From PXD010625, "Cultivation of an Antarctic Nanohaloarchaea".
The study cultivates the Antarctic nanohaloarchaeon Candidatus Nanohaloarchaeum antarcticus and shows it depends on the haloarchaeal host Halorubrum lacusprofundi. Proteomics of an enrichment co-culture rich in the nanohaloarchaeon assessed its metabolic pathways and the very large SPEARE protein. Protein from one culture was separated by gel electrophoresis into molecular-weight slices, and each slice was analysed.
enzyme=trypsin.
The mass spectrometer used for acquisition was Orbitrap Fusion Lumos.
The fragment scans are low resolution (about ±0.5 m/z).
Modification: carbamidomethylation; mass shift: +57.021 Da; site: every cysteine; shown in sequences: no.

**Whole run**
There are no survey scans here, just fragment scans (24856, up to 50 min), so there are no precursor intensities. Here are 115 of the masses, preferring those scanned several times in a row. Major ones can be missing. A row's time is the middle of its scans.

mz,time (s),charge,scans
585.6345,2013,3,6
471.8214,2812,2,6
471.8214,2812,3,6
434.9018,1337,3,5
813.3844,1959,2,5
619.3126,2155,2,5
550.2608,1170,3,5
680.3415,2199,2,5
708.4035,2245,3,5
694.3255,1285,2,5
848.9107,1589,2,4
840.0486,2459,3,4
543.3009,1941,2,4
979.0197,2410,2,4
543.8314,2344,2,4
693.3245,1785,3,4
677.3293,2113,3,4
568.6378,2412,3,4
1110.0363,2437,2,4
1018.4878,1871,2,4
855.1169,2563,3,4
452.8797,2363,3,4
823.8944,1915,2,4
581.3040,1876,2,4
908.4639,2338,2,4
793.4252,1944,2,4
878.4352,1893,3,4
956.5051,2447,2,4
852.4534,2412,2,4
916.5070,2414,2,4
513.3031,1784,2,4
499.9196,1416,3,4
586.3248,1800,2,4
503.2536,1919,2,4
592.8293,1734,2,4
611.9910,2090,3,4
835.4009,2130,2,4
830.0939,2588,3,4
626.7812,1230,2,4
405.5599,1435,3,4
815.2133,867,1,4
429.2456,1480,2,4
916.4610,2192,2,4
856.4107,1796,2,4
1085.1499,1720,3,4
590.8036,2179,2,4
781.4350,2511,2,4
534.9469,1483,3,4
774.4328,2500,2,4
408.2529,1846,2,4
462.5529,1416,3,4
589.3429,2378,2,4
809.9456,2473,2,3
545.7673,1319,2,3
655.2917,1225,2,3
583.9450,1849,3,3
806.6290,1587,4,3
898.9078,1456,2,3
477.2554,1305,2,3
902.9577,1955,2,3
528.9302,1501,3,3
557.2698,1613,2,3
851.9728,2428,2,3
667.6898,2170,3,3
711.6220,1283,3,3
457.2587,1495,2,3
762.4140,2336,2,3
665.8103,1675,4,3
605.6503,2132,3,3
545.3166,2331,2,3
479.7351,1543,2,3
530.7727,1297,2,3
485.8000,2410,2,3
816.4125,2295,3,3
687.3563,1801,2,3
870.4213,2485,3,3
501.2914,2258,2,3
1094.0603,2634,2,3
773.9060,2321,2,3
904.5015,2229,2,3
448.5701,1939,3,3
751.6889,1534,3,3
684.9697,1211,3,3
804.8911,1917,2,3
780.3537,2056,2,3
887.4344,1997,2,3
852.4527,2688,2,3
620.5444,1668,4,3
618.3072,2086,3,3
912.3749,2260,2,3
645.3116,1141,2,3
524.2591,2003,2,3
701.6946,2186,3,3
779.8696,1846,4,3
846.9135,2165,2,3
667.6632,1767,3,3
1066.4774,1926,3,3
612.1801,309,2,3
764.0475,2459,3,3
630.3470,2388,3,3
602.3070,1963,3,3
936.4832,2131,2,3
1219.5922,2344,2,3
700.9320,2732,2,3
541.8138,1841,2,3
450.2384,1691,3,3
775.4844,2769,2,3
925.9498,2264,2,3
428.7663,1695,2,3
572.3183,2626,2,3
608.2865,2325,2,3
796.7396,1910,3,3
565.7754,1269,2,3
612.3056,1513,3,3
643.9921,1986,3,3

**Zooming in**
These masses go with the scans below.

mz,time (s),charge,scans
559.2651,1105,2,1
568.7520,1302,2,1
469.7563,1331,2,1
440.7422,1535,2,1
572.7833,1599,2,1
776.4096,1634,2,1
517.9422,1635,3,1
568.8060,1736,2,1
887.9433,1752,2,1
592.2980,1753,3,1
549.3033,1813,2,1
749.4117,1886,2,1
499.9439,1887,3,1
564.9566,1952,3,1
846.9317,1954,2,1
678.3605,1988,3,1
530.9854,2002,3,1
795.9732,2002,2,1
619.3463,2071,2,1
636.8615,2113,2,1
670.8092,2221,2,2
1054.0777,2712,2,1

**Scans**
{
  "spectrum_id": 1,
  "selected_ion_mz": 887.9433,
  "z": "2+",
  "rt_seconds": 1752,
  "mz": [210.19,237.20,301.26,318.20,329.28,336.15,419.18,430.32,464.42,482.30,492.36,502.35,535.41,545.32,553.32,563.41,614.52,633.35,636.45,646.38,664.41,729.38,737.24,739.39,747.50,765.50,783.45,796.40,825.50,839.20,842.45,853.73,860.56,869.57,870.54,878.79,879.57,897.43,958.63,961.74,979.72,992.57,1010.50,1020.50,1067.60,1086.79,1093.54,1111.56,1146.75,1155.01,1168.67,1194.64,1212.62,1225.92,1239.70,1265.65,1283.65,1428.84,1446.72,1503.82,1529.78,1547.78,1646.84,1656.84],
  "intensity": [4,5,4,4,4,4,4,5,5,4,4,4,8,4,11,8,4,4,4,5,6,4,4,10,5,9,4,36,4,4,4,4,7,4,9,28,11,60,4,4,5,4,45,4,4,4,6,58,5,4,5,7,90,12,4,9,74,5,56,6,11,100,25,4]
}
Matches:
- KVTYATTLTGGEAFCR | 99%
Labelled peaks:
  210.19 b2-H2O
  301.26 a3
  318.20 y2-NH3
  329.28 b3
  464.42 a4
  482.30 y3
  492.36 b4
  535.41 a5
  545.32 b5-H2O
  553.32 y4
  563.41 b5
  636.45 a6
  646.38 b6-H2O
  664.41 b6
  739.39 y6
  747.50 b7-H2O
  765.50 b7
  796.40 y7
  860.56 b8-H2O
  878.79 p-H2O 2+
  897.43 y8
  961.74 b9-H2O
  979.72 b9
  992.57 y9-H2O
  1010.50 y9
  1111.56 y10
  1194.64 y11-H2O
  1212.62 y11
  1265.65 y12-H2O
  1283.65 y12
  1428.84 y13-H2O
  1446.72 y13
  1529.78 y14-H2O
  1547.78 y14
  1646.84 y15

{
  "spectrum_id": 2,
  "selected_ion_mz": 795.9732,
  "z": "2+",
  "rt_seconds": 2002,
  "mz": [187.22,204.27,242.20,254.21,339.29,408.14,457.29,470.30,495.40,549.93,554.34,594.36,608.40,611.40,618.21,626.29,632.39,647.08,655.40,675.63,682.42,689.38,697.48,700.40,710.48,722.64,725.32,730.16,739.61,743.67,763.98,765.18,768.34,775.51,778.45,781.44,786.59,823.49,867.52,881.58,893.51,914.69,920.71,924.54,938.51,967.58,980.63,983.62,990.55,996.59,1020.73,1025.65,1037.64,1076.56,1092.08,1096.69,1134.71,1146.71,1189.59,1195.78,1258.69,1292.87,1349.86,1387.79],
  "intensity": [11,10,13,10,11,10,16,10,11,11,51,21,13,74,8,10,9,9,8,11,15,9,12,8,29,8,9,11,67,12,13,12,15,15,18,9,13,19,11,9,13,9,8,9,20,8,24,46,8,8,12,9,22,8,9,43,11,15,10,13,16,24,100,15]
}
Matches:
- IKGPVLCLVGPPGVGK | 99%
Labelled peaks:
  204.27 y2
  242.20 b2
  457.29 y5
  495.40 b5
  554.34 y6
  594.36 y7-NH3
  608.40 b6
  611.40 y7
  647.08 y13 2+
  675.63 y14 2+
  710.48 y8
  739.61 y15 2+
  768.34 b7
  823.49 y9
  881.58 b8
  980.63 b9
  983.62 y10
  1037.64 b10
  1096.69 y11
  1134.71 b11
  1195.78 y12
  1292.87 y13
  1349.86 y14
  1387.79 b14

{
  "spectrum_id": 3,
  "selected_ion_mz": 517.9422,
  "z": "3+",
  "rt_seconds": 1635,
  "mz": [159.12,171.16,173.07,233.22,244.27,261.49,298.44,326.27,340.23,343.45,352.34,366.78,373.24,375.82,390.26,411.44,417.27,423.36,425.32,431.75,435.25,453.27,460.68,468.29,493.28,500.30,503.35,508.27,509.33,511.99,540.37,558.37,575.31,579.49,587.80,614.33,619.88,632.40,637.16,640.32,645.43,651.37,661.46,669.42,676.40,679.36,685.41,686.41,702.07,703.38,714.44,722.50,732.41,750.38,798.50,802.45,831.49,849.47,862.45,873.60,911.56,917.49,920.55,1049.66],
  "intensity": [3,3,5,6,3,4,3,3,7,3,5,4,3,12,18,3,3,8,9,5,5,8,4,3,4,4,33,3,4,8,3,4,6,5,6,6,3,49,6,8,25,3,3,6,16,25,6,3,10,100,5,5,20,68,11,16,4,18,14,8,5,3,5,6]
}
Matches:
- LHTTPEAVAELNTR | 99%
Labelled peaks:
  233.22 b2-H2O
  340.23 b6 2+
  373.24 y3-NH3
  375.82 b7 2+
  390.26 y3
  425.32 b8 2+ or a4
  435.25 b4-H2O
  453.27 b4
  503.35 y4
  511.99 p-H2O 3+
  614.33 y5-H2O
  632.40 y5
  679.36 b6
  685.41 y6-H2O
  703.38 y6
  732.41 b7-H2O
  750.38 b7
  802.45 y7
  831.49 b8-H2O
  849.47 b8
  873.60 y8
  920.55 b9
  1049.66 b10

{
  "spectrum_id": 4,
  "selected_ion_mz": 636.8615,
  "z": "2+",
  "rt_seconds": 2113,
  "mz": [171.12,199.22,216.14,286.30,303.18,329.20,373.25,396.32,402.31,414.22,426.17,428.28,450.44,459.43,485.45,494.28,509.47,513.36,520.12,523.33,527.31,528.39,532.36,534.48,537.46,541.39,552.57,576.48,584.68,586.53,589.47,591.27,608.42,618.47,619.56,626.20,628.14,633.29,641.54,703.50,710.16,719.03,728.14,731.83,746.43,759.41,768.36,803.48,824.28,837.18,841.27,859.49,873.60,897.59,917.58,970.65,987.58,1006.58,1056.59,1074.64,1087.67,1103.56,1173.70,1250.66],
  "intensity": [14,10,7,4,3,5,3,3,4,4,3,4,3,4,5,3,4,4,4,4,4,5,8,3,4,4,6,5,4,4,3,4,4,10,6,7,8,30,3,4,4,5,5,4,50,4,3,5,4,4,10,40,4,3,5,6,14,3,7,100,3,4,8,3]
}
Matches:
- VVSQLLTELDR | 99%
Labelled peaks:
  171.12 a2
  199.22 b2
  286.30 b3
  396.32 b4-H2O
  414.22 b4
  494.28 y8 2+
  527.31 b5
  532.36 y4
  628.14 p-H2O 2+
  633.29 y5
  746.43 y6
  859.49 y7
  970.65 y8-NH3
  987.58 y8
  1056.59 y9-H2O
  1074.64 y9
  1173.70 y10

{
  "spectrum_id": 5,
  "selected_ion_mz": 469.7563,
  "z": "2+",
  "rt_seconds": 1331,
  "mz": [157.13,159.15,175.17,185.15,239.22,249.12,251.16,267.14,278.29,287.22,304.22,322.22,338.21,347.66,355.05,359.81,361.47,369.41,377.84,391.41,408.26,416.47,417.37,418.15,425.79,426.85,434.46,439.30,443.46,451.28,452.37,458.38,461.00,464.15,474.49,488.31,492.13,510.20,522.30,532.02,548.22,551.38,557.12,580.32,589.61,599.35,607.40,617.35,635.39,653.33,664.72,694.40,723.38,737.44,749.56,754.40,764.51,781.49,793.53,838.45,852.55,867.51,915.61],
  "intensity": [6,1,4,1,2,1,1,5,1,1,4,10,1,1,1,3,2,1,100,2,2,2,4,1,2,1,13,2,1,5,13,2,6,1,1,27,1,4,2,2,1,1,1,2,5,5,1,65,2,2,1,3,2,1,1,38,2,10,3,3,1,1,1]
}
Matches:
- ALHEALER | 99%
Labelled peaks:
  175.17 y1
  322.22 b3
  377.84 y6 2+
  417.37 y3
  434.46 y7 2+
  451.28 b4
  461.00 p-H2O 2+
  488.31 y4
  522.30 b5
  599.35 y5-H2O
  617.35 y5
  635.39 b6
  754.40 y6

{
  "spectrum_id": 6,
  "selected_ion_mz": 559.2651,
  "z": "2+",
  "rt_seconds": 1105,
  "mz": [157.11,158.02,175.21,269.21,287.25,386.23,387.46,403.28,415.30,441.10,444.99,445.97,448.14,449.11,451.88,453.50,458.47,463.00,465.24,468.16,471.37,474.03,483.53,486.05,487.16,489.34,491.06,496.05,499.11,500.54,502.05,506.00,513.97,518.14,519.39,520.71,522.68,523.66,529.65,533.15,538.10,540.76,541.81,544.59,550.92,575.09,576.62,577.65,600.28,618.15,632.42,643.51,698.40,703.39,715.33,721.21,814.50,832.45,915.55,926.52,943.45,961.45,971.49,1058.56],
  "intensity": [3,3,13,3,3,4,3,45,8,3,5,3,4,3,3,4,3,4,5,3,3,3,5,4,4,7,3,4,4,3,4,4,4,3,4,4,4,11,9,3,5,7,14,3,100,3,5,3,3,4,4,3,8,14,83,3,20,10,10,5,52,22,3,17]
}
Matches:
- REEAGGDVER | 99%
Labelled peaks:
  157.11 y1-H2O
  175.21 y1
  269.21 b2-NH3
  287.25 y2-NH3
  386.23 y3-NH3
  403.28 y3
  415.30 b3
  600.28 b6
  632.42 y6
  698.40 b7-NH3
  703.39 y7
  715.33 b7
  814.50 b8
  832.45 y8
  915.55 a9
  926.52 b9-NH3
  943.45 b9
  961.45 y9

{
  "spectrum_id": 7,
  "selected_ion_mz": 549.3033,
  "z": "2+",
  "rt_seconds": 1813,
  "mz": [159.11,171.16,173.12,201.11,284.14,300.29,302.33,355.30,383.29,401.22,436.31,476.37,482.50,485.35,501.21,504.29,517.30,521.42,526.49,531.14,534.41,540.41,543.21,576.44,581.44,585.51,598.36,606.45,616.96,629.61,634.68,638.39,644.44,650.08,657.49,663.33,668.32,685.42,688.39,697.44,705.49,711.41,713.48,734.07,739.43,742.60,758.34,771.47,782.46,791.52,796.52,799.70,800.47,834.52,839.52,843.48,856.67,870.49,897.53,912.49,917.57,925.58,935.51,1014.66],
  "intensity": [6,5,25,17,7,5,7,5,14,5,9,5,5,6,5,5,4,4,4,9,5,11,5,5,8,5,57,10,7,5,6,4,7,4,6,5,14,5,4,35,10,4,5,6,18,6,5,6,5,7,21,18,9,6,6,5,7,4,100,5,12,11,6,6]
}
Matches:
- TVTVVPYYR | 99%
Labelled peaks:
  173.12 a2
  201.11 b2
  284.14 b3-H2O
  302.33 b3
  383.29 b4-H2O
  401.22 b4
  501.21 y3
  540.41 p-H2O 2+
  598.36 y4
  697.44 y5
  796.52 y6
  897.53 y7

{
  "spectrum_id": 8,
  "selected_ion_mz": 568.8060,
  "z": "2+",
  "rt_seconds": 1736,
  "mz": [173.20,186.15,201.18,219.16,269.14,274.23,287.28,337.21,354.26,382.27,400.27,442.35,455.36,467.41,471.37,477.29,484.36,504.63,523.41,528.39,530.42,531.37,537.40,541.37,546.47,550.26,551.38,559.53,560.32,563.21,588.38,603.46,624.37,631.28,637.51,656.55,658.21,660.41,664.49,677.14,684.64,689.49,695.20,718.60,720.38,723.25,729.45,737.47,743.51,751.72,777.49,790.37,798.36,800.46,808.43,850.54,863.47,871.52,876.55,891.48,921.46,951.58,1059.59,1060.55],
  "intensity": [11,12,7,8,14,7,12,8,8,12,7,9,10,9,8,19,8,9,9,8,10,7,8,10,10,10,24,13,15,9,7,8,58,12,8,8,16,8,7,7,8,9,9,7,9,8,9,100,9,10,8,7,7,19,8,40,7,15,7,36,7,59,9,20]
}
Matches:
- GQTIIFTNSR | 99%
Labelled peaks:
  186.15 b2
  269.14 b3-H2O
  287.28 b3
  382.27 b4-H2O
  400.27 b4
  477.29 y4
  624.37 y5
  660.41 b6
  720.38 y6-NH3
  737.47 y6
  743.51 b7-H2O
  850.54 y7
  951.58 y8

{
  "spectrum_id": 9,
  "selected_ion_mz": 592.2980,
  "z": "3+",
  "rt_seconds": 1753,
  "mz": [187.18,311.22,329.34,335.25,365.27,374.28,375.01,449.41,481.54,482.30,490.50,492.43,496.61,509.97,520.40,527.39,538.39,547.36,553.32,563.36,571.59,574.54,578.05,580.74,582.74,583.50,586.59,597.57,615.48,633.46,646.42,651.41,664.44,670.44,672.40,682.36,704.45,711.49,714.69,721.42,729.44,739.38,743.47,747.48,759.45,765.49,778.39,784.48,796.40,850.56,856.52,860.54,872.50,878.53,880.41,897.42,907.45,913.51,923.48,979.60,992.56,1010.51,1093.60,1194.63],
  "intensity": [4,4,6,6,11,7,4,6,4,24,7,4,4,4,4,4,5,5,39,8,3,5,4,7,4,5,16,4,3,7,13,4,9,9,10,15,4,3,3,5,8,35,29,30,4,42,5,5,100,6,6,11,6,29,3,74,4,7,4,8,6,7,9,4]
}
The same neutral mass as scan 1, in a different charge state and at about the same time. The peaks in common include scan 1's b7, b9, y3, y4, y6, y7, y8 and y9.
Matches:
- KVTYATTLTGGEAFCR | 99%
Labelled peaks:
  311.22 b3-H2O
  329.34 b3
  335.25 y2
  449.41 y8 2+
  482.30 y3
  490.50 b9 2+
  492.43 b4
  538.39 b11-H2O 2+
  553.32 y4
  563.36 b5
  586.59 p-H2O 3+
  646.42 b6-H2O
  664.44 b6
  682.36 y5
  739.38 y6
  747.48 b7-H2O
  765.49 b7
  778.39 y7-H2O
  796.40 y7
  860.54 b8-H2O
  878.53 b8
  880.41 y8-NH3
  897.42 y8
  979.60 b9
  992.56 y9-H2O
  1010.51 y9
  1093.60 b11

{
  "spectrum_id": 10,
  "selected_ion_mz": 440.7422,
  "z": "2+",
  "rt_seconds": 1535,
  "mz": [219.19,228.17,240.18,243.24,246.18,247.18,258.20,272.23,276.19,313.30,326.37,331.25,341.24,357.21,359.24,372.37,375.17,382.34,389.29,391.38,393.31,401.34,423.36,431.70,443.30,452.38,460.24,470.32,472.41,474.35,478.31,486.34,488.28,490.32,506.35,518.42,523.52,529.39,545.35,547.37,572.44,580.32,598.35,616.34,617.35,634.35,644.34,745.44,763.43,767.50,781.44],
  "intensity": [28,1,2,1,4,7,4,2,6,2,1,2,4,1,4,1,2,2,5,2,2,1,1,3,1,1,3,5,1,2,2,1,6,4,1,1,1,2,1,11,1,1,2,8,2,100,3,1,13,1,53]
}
Matches:
- VFSGTLEK | 99%
Labelled peaks:
  219.19 a2
  247.18 b2
  258.20 y2-H2O
  276.19 y2
  389.29 y3
  431.70 p-H2O 2+
  490.32 y4
  547.37 y5
  616.34 y6-H2O
  634.35 y6
  763.43 y7-H2O
  781.44 y7

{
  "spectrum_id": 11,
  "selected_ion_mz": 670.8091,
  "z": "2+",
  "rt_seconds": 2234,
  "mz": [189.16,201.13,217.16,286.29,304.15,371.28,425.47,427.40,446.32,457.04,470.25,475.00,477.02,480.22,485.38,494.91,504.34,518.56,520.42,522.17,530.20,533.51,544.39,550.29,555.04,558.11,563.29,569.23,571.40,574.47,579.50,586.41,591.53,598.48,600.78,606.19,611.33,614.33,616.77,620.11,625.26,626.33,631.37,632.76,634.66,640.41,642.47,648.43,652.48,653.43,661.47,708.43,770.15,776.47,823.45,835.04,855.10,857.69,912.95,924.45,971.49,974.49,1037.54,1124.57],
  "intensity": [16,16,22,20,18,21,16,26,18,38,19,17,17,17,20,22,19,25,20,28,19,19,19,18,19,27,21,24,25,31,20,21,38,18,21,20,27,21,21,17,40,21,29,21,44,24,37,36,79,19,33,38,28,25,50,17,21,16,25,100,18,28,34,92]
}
Matches:
- SESLTDWFEAR | 99%
Labelled peaks:
  189.16 a2
  217.16 b2
  304.15 b3
  522.17 y4
  661.47 p-H2O 2+
  708.43 y5
  823.45 y6
  924.45 y7
  1037.54 y8
  1124.57 y9

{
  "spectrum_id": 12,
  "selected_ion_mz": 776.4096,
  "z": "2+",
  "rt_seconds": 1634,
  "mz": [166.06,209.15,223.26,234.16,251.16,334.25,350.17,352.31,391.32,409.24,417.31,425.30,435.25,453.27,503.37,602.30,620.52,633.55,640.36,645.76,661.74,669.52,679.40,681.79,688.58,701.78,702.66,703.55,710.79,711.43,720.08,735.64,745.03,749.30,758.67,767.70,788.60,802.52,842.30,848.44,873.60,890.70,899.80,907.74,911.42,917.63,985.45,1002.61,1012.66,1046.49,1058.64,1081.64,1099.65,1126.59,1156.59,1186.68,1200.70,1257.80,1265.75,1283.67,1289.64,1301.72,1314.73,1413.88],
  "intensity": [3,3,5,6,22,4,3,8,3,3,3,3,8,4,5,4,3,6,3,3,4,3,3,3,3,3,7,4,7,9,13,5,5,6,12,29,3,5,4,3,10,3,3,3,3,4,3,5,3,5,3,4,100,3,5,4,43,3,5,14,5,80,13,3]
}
Same neutral mass as scan 3, at another charge and at about the same time. Shared peaks include scan 3's b4, b6, y4, y7 and y8.
Matches:
- LHTTPEAVAELNTR | 99%
Labelled peaks:
  223.26 a2
  251.16 b2
  334.25 b3-H2O
  352.31 b3
  425.30 a4
  435.25 b4-H2O
  453.27 b4
  503.37 y4
  679.40 b6
  720.08 y13 2+
  767.70 p-H2O 2+
  802.52 y7
  873.60 y8
  1002.61 y9
  1081.64 y10-H2O
  1099.65 y10
  1200.70 y11
  1283.67 y12-H2O
  1301.72 y12

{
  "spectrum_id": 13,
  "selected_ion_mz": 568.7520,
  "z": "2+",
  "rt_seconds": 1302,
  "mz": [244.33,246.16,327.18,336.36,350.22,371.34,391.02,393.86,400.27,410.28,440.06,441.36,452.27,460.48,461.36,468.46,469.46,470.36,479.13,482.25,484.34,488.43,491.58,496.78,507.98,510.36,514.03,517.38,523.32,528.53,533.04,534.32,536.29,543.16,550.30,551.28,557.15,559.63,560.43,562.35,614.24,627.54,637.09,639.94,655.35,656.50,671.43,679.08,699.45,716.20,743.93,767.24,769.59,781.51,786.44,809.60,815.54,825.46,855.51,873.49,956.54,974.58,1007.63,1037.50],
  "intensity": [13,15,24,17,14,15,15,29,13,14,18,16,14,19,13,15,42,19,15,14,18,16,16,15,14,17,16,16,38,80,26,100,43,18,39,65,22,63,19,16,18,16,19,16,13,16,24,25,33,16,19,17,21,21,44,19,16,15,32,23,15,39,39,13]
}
Matches: not identified

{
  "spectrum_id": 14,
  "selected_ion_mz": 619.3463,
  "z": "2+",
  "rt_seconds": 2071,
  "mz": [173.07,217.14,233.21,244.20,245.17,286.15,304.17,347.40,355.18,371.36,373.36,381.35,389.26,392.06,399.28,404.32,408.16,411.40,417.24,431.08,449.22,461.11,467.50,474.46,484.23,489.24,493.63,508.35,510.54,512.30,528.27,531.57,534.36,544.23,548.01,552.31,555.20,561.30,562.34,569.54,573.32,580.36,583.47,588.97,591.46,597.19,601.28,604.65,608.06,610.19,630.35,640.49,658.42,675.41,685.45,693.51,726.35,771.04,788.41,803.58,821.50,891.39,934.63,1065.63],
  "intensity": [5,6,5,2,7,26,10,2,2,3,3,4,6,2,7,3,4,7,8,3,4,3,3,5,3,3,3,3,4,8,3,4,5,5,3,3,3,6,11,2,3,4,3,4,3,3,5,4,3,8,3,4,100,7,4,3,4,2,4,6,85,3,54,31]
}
Matches:
- ATMLYPSTILK | 99%
Labelled peaks:
  173.07 b2
  286.15 b3-H2O
  304.17 b3
  373.36 y3
  389.26 a4
  399.28 b4-H2O
  417.24 b4
  474.46 y4
  552.31 a5
  561.30 y5
  562.34 b5-H2O
  580.36 b5
  610.19 p-H2O 2+
  640.49 y6-H2O
  658.42 y6
  803.58 y7-H2O
  821.50 y7
  934.63 y8
  1065.63 y9

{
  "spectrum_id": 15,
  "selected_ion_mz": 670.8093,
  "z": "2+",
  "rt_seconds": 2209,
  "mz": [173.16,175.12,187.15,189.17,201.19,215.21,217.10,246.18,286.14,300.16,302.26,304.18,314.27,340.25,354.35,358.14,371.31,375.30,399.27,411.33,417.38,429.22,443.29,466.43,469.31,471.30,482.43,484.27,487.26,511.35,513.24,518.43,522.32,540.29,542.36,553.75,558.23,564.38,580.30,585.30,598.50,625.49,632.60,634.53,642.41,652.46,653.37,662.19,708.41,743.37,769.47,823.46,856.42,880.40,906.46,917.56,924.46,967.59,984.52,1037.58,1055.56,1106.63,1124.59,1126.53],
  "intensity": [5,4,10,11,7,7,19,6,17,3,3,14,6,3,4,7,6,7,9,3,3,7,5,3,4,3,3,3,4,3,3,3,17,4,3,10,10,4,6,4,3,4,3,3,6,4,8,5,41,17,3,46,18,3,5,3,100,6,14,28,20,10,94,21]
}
Same precursor as scan 11 and at about the same time. Shared peaks include that scan's b2, b3, y4, y5, y6, y7, y8 and y9.
Matches:
- SESLTDWFEAR | 99%
Labelled peaks:
  175.12 y1
  189.17 a2
  217.10 b2
  246.18 y2
  286.14 b3-H2O
  304.18 b3
  358.14 y3-NH3
  375.30 y3
  399.27 b4-H2O
  417.38 b4
  518.43 b5
  522.32 y4
  553.75 y9-H2O 2+
  708.41 y5
  823.46 y6
  906.46 y7-H2O
  924.46 y7
  1037.58 y8
  1106.63 y9-H2O
  1124.59 y9

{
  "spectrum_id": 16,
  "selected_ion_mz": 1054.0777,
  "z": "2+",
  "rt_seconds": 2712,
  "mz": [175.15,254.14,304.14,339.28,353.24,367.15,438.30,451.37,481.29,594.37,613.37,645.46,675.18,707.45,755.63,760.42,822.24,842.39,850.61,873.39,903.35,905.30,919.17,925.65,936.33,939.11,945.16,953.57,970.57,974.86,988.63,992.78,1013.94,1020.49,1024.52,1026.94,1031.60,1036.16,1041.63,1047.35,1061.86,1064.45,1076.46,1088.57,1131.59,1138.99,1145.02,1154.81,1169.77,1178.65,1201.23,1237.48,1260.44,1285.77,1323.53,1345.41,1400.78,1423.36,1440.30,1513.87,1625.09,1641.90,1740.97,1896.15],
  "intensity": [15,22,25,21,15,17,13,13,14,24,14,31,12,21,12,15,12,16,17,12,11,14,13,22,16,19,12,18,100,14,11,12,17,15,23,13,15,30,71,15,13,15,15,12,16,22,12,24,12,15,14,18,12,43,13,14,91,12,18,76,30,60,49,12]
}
Matches:
- LPGVVQLDMLAPLDLLDER | 99%
Labelled peaks:
  175.15 y1
  304.14 y2
  339.28 a4
  367.15 b4
  438.30 a5
  594.37 b6
  645.46 y5
  707.45 b7
  760.42 y6
  873.39 y7
  953.57 b9
  970.57 y8
  988.63 y18-H2O 2+
  1024.52 y9-NH3
  1041.63 y9
  1154.81 y10
  1285.77 y11
  1400.78 y12
  1513.87 y13
  1641.90 y14
  1740.97 y15

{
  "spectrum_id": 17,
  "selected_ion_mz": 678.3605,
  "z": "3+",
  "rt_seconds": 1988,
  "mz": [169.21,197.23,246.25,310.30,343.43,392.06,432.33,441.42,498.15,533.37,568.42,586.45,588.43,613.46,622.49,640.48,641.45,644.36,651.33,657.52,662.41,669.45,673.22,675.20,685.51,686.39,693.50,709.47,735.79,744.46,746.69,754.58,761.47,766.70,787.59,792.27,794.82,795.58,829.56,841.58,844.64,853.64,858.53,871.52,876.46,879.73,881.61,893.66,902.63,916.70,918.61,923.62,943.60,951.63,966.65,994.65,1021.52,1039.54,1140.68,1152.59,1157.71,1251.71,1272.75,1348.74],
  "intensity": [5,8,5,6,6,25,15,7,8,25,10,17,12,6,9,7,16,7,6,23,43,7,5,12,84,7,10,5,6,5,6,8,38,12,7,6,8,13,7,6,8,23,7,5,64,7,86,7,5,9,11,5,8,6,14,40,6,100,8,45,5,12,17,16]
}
Matches:
- TRGAVTVPVIYDVETGEAR | 99%
Labelled peaks:
  246.25 y2
  343.43 b7 2+
  392.06 b8 2+
  432.33 y4
  441.42 b9 2+
  498.15 b10 2+
  533.37 y5
  568.42 b6-H2O
  586.45 b6
  644.36 y6-H2O
  657.52 a7
  662.41 y6
  675.20 y12 2+
  685.51 b7
  744.46 y7-NH3
  754.58 a8
  761.47 y7
  853.64 a9
  858.53 y8-H2O
  876.46 y8
  879.73 y17-H2O 2+
  881.61 b9
  966.65 y18 2+
  994.65 b10
  1021.52 y9-H2O
  1039.54 y9
  1140.68 b11-NH3
  1152.59 y10
  1157.71 b11
  1251.71 y11
  1272.75 b12
  1348.74 y12

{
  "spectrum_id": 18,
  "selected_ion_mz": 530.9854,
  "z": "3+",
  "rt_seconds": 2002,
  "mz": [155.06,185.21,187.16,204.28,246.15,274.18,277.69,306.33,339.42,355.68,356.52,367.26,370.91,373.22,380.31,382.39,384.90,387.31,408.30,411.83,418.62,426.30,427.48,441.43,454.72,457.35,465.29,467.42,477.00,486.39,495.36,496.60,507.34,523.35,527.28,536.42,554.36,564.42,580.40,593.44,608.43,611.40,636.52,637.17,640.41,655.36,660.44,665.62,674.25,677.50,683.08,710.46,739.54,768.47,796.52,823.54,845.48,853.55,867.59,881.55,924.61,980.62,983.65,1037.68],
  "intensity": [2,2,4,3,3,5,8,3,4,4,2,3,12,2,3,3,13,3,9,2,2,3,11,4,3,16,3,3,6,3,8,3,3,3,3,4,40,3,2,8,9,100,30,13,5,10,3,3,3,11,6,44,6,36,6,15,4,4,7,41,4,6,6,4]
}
The same neutral mass as scan 2, at another charge and at about the same time. Recurring here: scan 2's y2, y5, y6, y7, y8, y9, y10 and y15 2+.
Matches:
- IKGPVLCLVGPPGVGK | 99%
Labelled peaks:
  187.16 y2-NH3
  204.28 y2
  277.69 y6 2+
  384.90 b7 2+
  441.43 b8 2+
  457.35 y5
  495.36 b5
  554.36 y6
  608.43 b6
  611.40 y7
  710.46 y8
  739.54 y15 2+
  768.47 b7
  823.54 y9
  881.55 b8
  980.62 b9
  983.65 y10
  1037.68 b10

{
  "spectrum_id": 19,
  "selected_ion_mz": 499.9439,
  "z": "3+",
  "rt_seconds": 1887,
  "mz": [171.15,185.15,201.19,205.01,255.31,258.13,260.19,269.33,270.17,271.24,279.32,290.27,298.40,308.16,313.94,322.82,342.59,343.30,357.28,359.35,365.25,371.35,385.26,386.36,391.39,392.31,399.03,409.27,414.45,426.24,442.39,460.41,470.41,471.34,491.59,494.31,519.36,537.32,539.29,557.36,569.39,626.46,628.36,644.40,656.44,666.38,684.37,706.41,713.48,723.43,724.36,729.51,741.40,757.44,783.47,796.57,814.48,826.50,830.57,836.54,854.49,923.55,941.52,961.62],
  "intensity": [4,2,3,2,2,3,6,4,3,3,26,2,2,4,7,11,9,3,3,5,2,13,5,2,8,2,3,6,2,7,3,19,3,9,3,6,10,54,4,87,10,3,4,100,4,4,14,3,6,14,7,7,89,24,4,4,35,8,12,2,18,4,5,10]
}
Matches:
- HGITQFGISPTAIR | 99%
Labelled peaks:
  279.32 y5 2+
  290.27 b3-H2O
  308.16 b3
  322.82 y6 2+
  342.59 b6 2+
  359.35 y3
  371.35 b7 2+
  409.27 b4
  442.39 y4-H2O
  460.41 y4
  471.34 b9 2+
  519.36 b5-H2O
  537.32 b5
  557.36 y5
  626.46 y6-H2O
  644.40 y6
  666.38 b6-H2O
  684.37 b6
  723.43 b7-H2O
  741.40 b7
  757.44 y7
  814.48 y8
  826.50 a8
  854.49 b8
  923.55 b9-H2O
  941.52 b9
  961.62 y9

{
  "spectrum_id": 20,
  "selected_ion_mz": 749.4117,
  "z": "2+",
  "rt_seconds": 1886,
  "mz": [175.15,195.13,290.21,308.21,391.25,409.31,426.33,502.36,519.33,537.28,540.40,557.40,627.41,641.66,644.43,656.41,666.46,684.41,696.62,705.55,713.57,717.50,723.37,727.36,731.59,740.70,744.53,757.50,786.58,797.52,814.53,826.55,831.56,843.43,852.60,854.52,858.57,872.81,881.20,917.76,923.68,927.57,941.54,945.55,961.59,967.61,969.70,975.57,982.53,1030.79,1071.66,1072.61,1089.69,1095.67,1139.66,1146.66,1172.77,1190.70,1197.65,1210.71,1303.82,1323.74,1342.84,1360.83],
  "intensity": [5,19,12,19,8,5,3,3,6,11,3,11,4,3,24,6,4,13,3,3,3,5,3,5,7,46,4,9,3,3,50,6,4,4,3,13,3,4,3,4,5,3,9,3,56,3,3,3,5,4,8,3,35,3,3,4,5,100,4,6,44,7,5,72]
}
The same neutral mass as scan 19, at another charge and at about the same time. Shared peaks include scan 19's b6, b8, b9, y5, y6, y7, y8 and y9.
Matches:
- HGITQFGISPTAIR | 99%
Labelled peaks:
  175.15 y1
  195.13 b2
  290.21 b3-H2O
  308.21 b3
  391.25 b4-H2O
  409.31 b4
  519.33 b5-H2O
  537.28 b5
  540.40 y5-NH3
  557.40 y5
  627.41 y6-NH3
  644.43 y6
  656.41 a6
  666.46 b6-H2O
  684.41 b6
  723.37 b7-H2O
  740.70 p-H2O 2+
  757.50 y7
  797.52 y8-NH3
  814.53 y8
  826.55 a8
  854.52 b8
  941.54 b9
  961.59 y9
  1071.66 y10-H2O
  1089.69 y10
  1139.66 b11
  1172.77 y11-H2O
  1190.70 y11
  1210.71 b12
  1303.82 y12
  1323.74 b13
  1342.84 y13-H2O
  1360.83 y13

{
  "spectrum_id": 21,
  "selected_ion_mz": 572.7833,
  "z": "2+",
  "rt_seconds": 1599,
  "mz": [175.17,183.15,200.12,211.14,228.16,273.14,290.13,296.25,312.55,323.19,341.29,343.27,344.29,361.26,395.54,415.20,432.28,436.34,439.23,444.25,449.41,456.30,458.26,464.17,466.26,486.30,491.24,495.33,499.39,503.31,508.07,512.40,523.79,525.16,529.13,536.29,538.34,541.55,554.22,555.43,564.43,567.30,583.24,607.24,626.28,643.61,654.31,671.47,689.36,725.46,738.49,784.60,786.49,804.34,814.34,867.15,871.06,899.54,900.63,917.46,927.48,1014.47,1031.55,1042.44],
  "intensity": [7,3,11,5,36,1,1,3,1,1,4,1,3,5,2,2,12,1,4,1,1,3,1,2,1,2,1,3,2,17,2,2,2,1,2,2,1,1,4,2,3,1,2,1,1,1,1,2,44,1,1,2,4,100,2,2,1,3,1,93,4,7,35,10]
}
Matches:
- INIDDAAAADR | 99%
Labelled peaks:
  175.17 y1
  200.12 a2
  211.14 b2-NH3
  228.16 b2
  341.29 b3
  344.29 y3-NH3
  361.26 y3
  415.20 y4-NH3
  432.28 y4
  439.23 b4-NH3
  456.30 b4
  486.30 y5-NH3
  503.31 y5
  554.22 b5-NH3
  689.36 y7
  786.49 y8-H2O
  804.34 y8
  899.54 y9-H2O
  900.63 y9-H2O iso1
  917.46 y9
  1014.47 y10-NH3
  1031.55 y10

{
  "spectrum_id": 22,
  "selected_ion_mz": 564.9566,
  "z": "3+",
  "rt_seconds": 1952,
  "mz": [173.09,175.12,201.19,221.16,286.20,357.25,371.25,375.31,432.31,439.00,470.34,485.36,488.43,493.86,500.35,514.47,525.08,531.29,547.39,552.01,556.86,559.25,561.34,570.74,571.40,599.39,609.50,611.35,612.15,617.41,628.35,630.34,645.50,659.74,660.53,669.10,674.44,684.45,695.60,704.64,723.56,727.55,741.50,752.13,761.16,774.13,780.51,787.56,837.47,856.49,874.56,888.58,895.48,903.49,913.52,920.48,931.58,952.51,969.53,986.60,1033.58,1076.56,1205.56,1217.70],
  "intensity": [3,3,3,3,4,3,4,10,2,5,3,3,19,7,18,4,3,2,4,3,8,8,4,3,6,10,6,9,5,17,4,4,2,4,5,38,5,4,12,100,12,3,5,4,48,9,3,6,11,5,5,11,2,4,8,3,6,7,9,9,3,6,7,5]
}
Matches:
- GDLADRIDGYELTVR | 99%
Labelled peaks:
  173.09 b2
  175.12 y1
  286.20 b3
  371.25 b7 2+
  375.31 y3
  470.34 y4-H2O
  488.43 y4
  599.39 y5-H2O
  611.35 y10 2+ or b6-NH3
  617.41 y5
  628.35 b6
  669.10 y11 2+
  695.60 y12-H2O 2+
  704.64 y12 2+
  741.50 b7
  761.16 y13 2+
  780.51 y6
  837.47 y7
  856.49 b8
  895.48 b9-H2O
  913.52 b9
  952.51 y8
  1076.56 b10
  1205.56 b11

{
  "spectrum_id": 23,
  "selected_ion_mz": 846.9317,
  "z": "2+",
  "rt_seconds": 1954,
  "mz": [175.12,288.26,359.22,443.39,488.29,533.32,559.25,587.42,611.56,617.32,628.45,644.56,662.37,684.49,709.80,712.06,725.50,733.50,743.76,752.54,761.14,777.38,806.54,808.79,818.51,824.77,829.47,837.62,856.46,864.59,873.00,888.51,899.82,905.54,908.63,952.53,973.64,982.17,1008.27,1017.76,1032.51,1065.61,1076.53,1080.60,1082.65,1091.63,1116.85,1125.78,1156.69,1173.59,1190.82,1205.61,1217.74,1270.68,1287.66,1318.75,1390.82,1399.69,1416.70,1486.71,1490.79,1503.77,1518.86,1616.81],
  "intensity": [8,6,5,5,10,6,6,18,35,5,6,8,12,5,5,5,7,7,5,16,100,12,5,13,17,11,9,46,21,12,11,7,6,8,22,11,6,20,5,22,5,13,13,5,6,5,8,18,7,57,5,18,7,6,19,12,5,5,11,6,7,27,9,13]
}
The same neutral mass as scan 22, in a different charge state and at about the same time. The peaks in common include that scan's b10, b11, y1, y4, y5, y7, y8 and y13 2+.
Matches:
- GDLADRIDGYELTVR | 99%
Labelled peaks:
  175.12 y1
  488.29 y4
  533.32 y9 2+
  611.56 y10 2+
  617.32 y5
  628.45 b6
  761.14 y13 2+
  818.51 y14 2+
  837.62 y7
  856.46 b8
  952.53 y8
  1065.61 y9
  1076.53 b10
  1205.61 b11
  1318.75 b12 or y11-H2O
  1390.82 y12-NH3
  1490.79 a14
  1503.77 y13-NH3
  1518.86 b14

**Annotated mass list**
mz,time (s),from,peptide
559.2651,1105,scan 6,REEAGGDVER
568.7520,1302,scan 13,no label
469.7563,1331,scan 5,ALHEALER
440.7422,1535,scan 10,VFSGTLEK
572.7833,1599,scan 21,INIDDAAAADR
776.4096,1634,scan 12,LHTTPEAVAELNTR
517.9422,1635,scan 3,LHTTPEAVAELNTR
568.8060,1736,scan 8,GQTIIFTNSR
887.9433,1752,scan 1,KVTYATTLTGGEAFCR
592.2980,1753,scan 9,KVTYATTLTGGEAFCR
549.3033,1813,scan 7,TVTVVPYYR
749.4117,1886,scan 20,HGITQFGISPTAIR
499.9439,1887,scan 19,HGITQFGISPTAIR
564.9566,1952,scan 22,GDLADRIDGYELTVR
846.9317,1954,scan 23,GDLADRIDGYELTVR
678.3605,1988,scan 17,TRGAVTVPVIYDVETGEAR
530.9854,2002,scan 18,IKGPVLCLVGPPGVGK
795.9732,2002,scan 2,IKGPVLCLVGPPGVGK
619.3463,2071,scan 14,ATMLYPSTILK
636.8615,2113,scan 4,VVSQLLTELDR
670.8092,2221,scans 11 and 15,SESLTDWFEAR
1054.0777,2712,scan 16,LPGVVQLDMLAPLDLLDER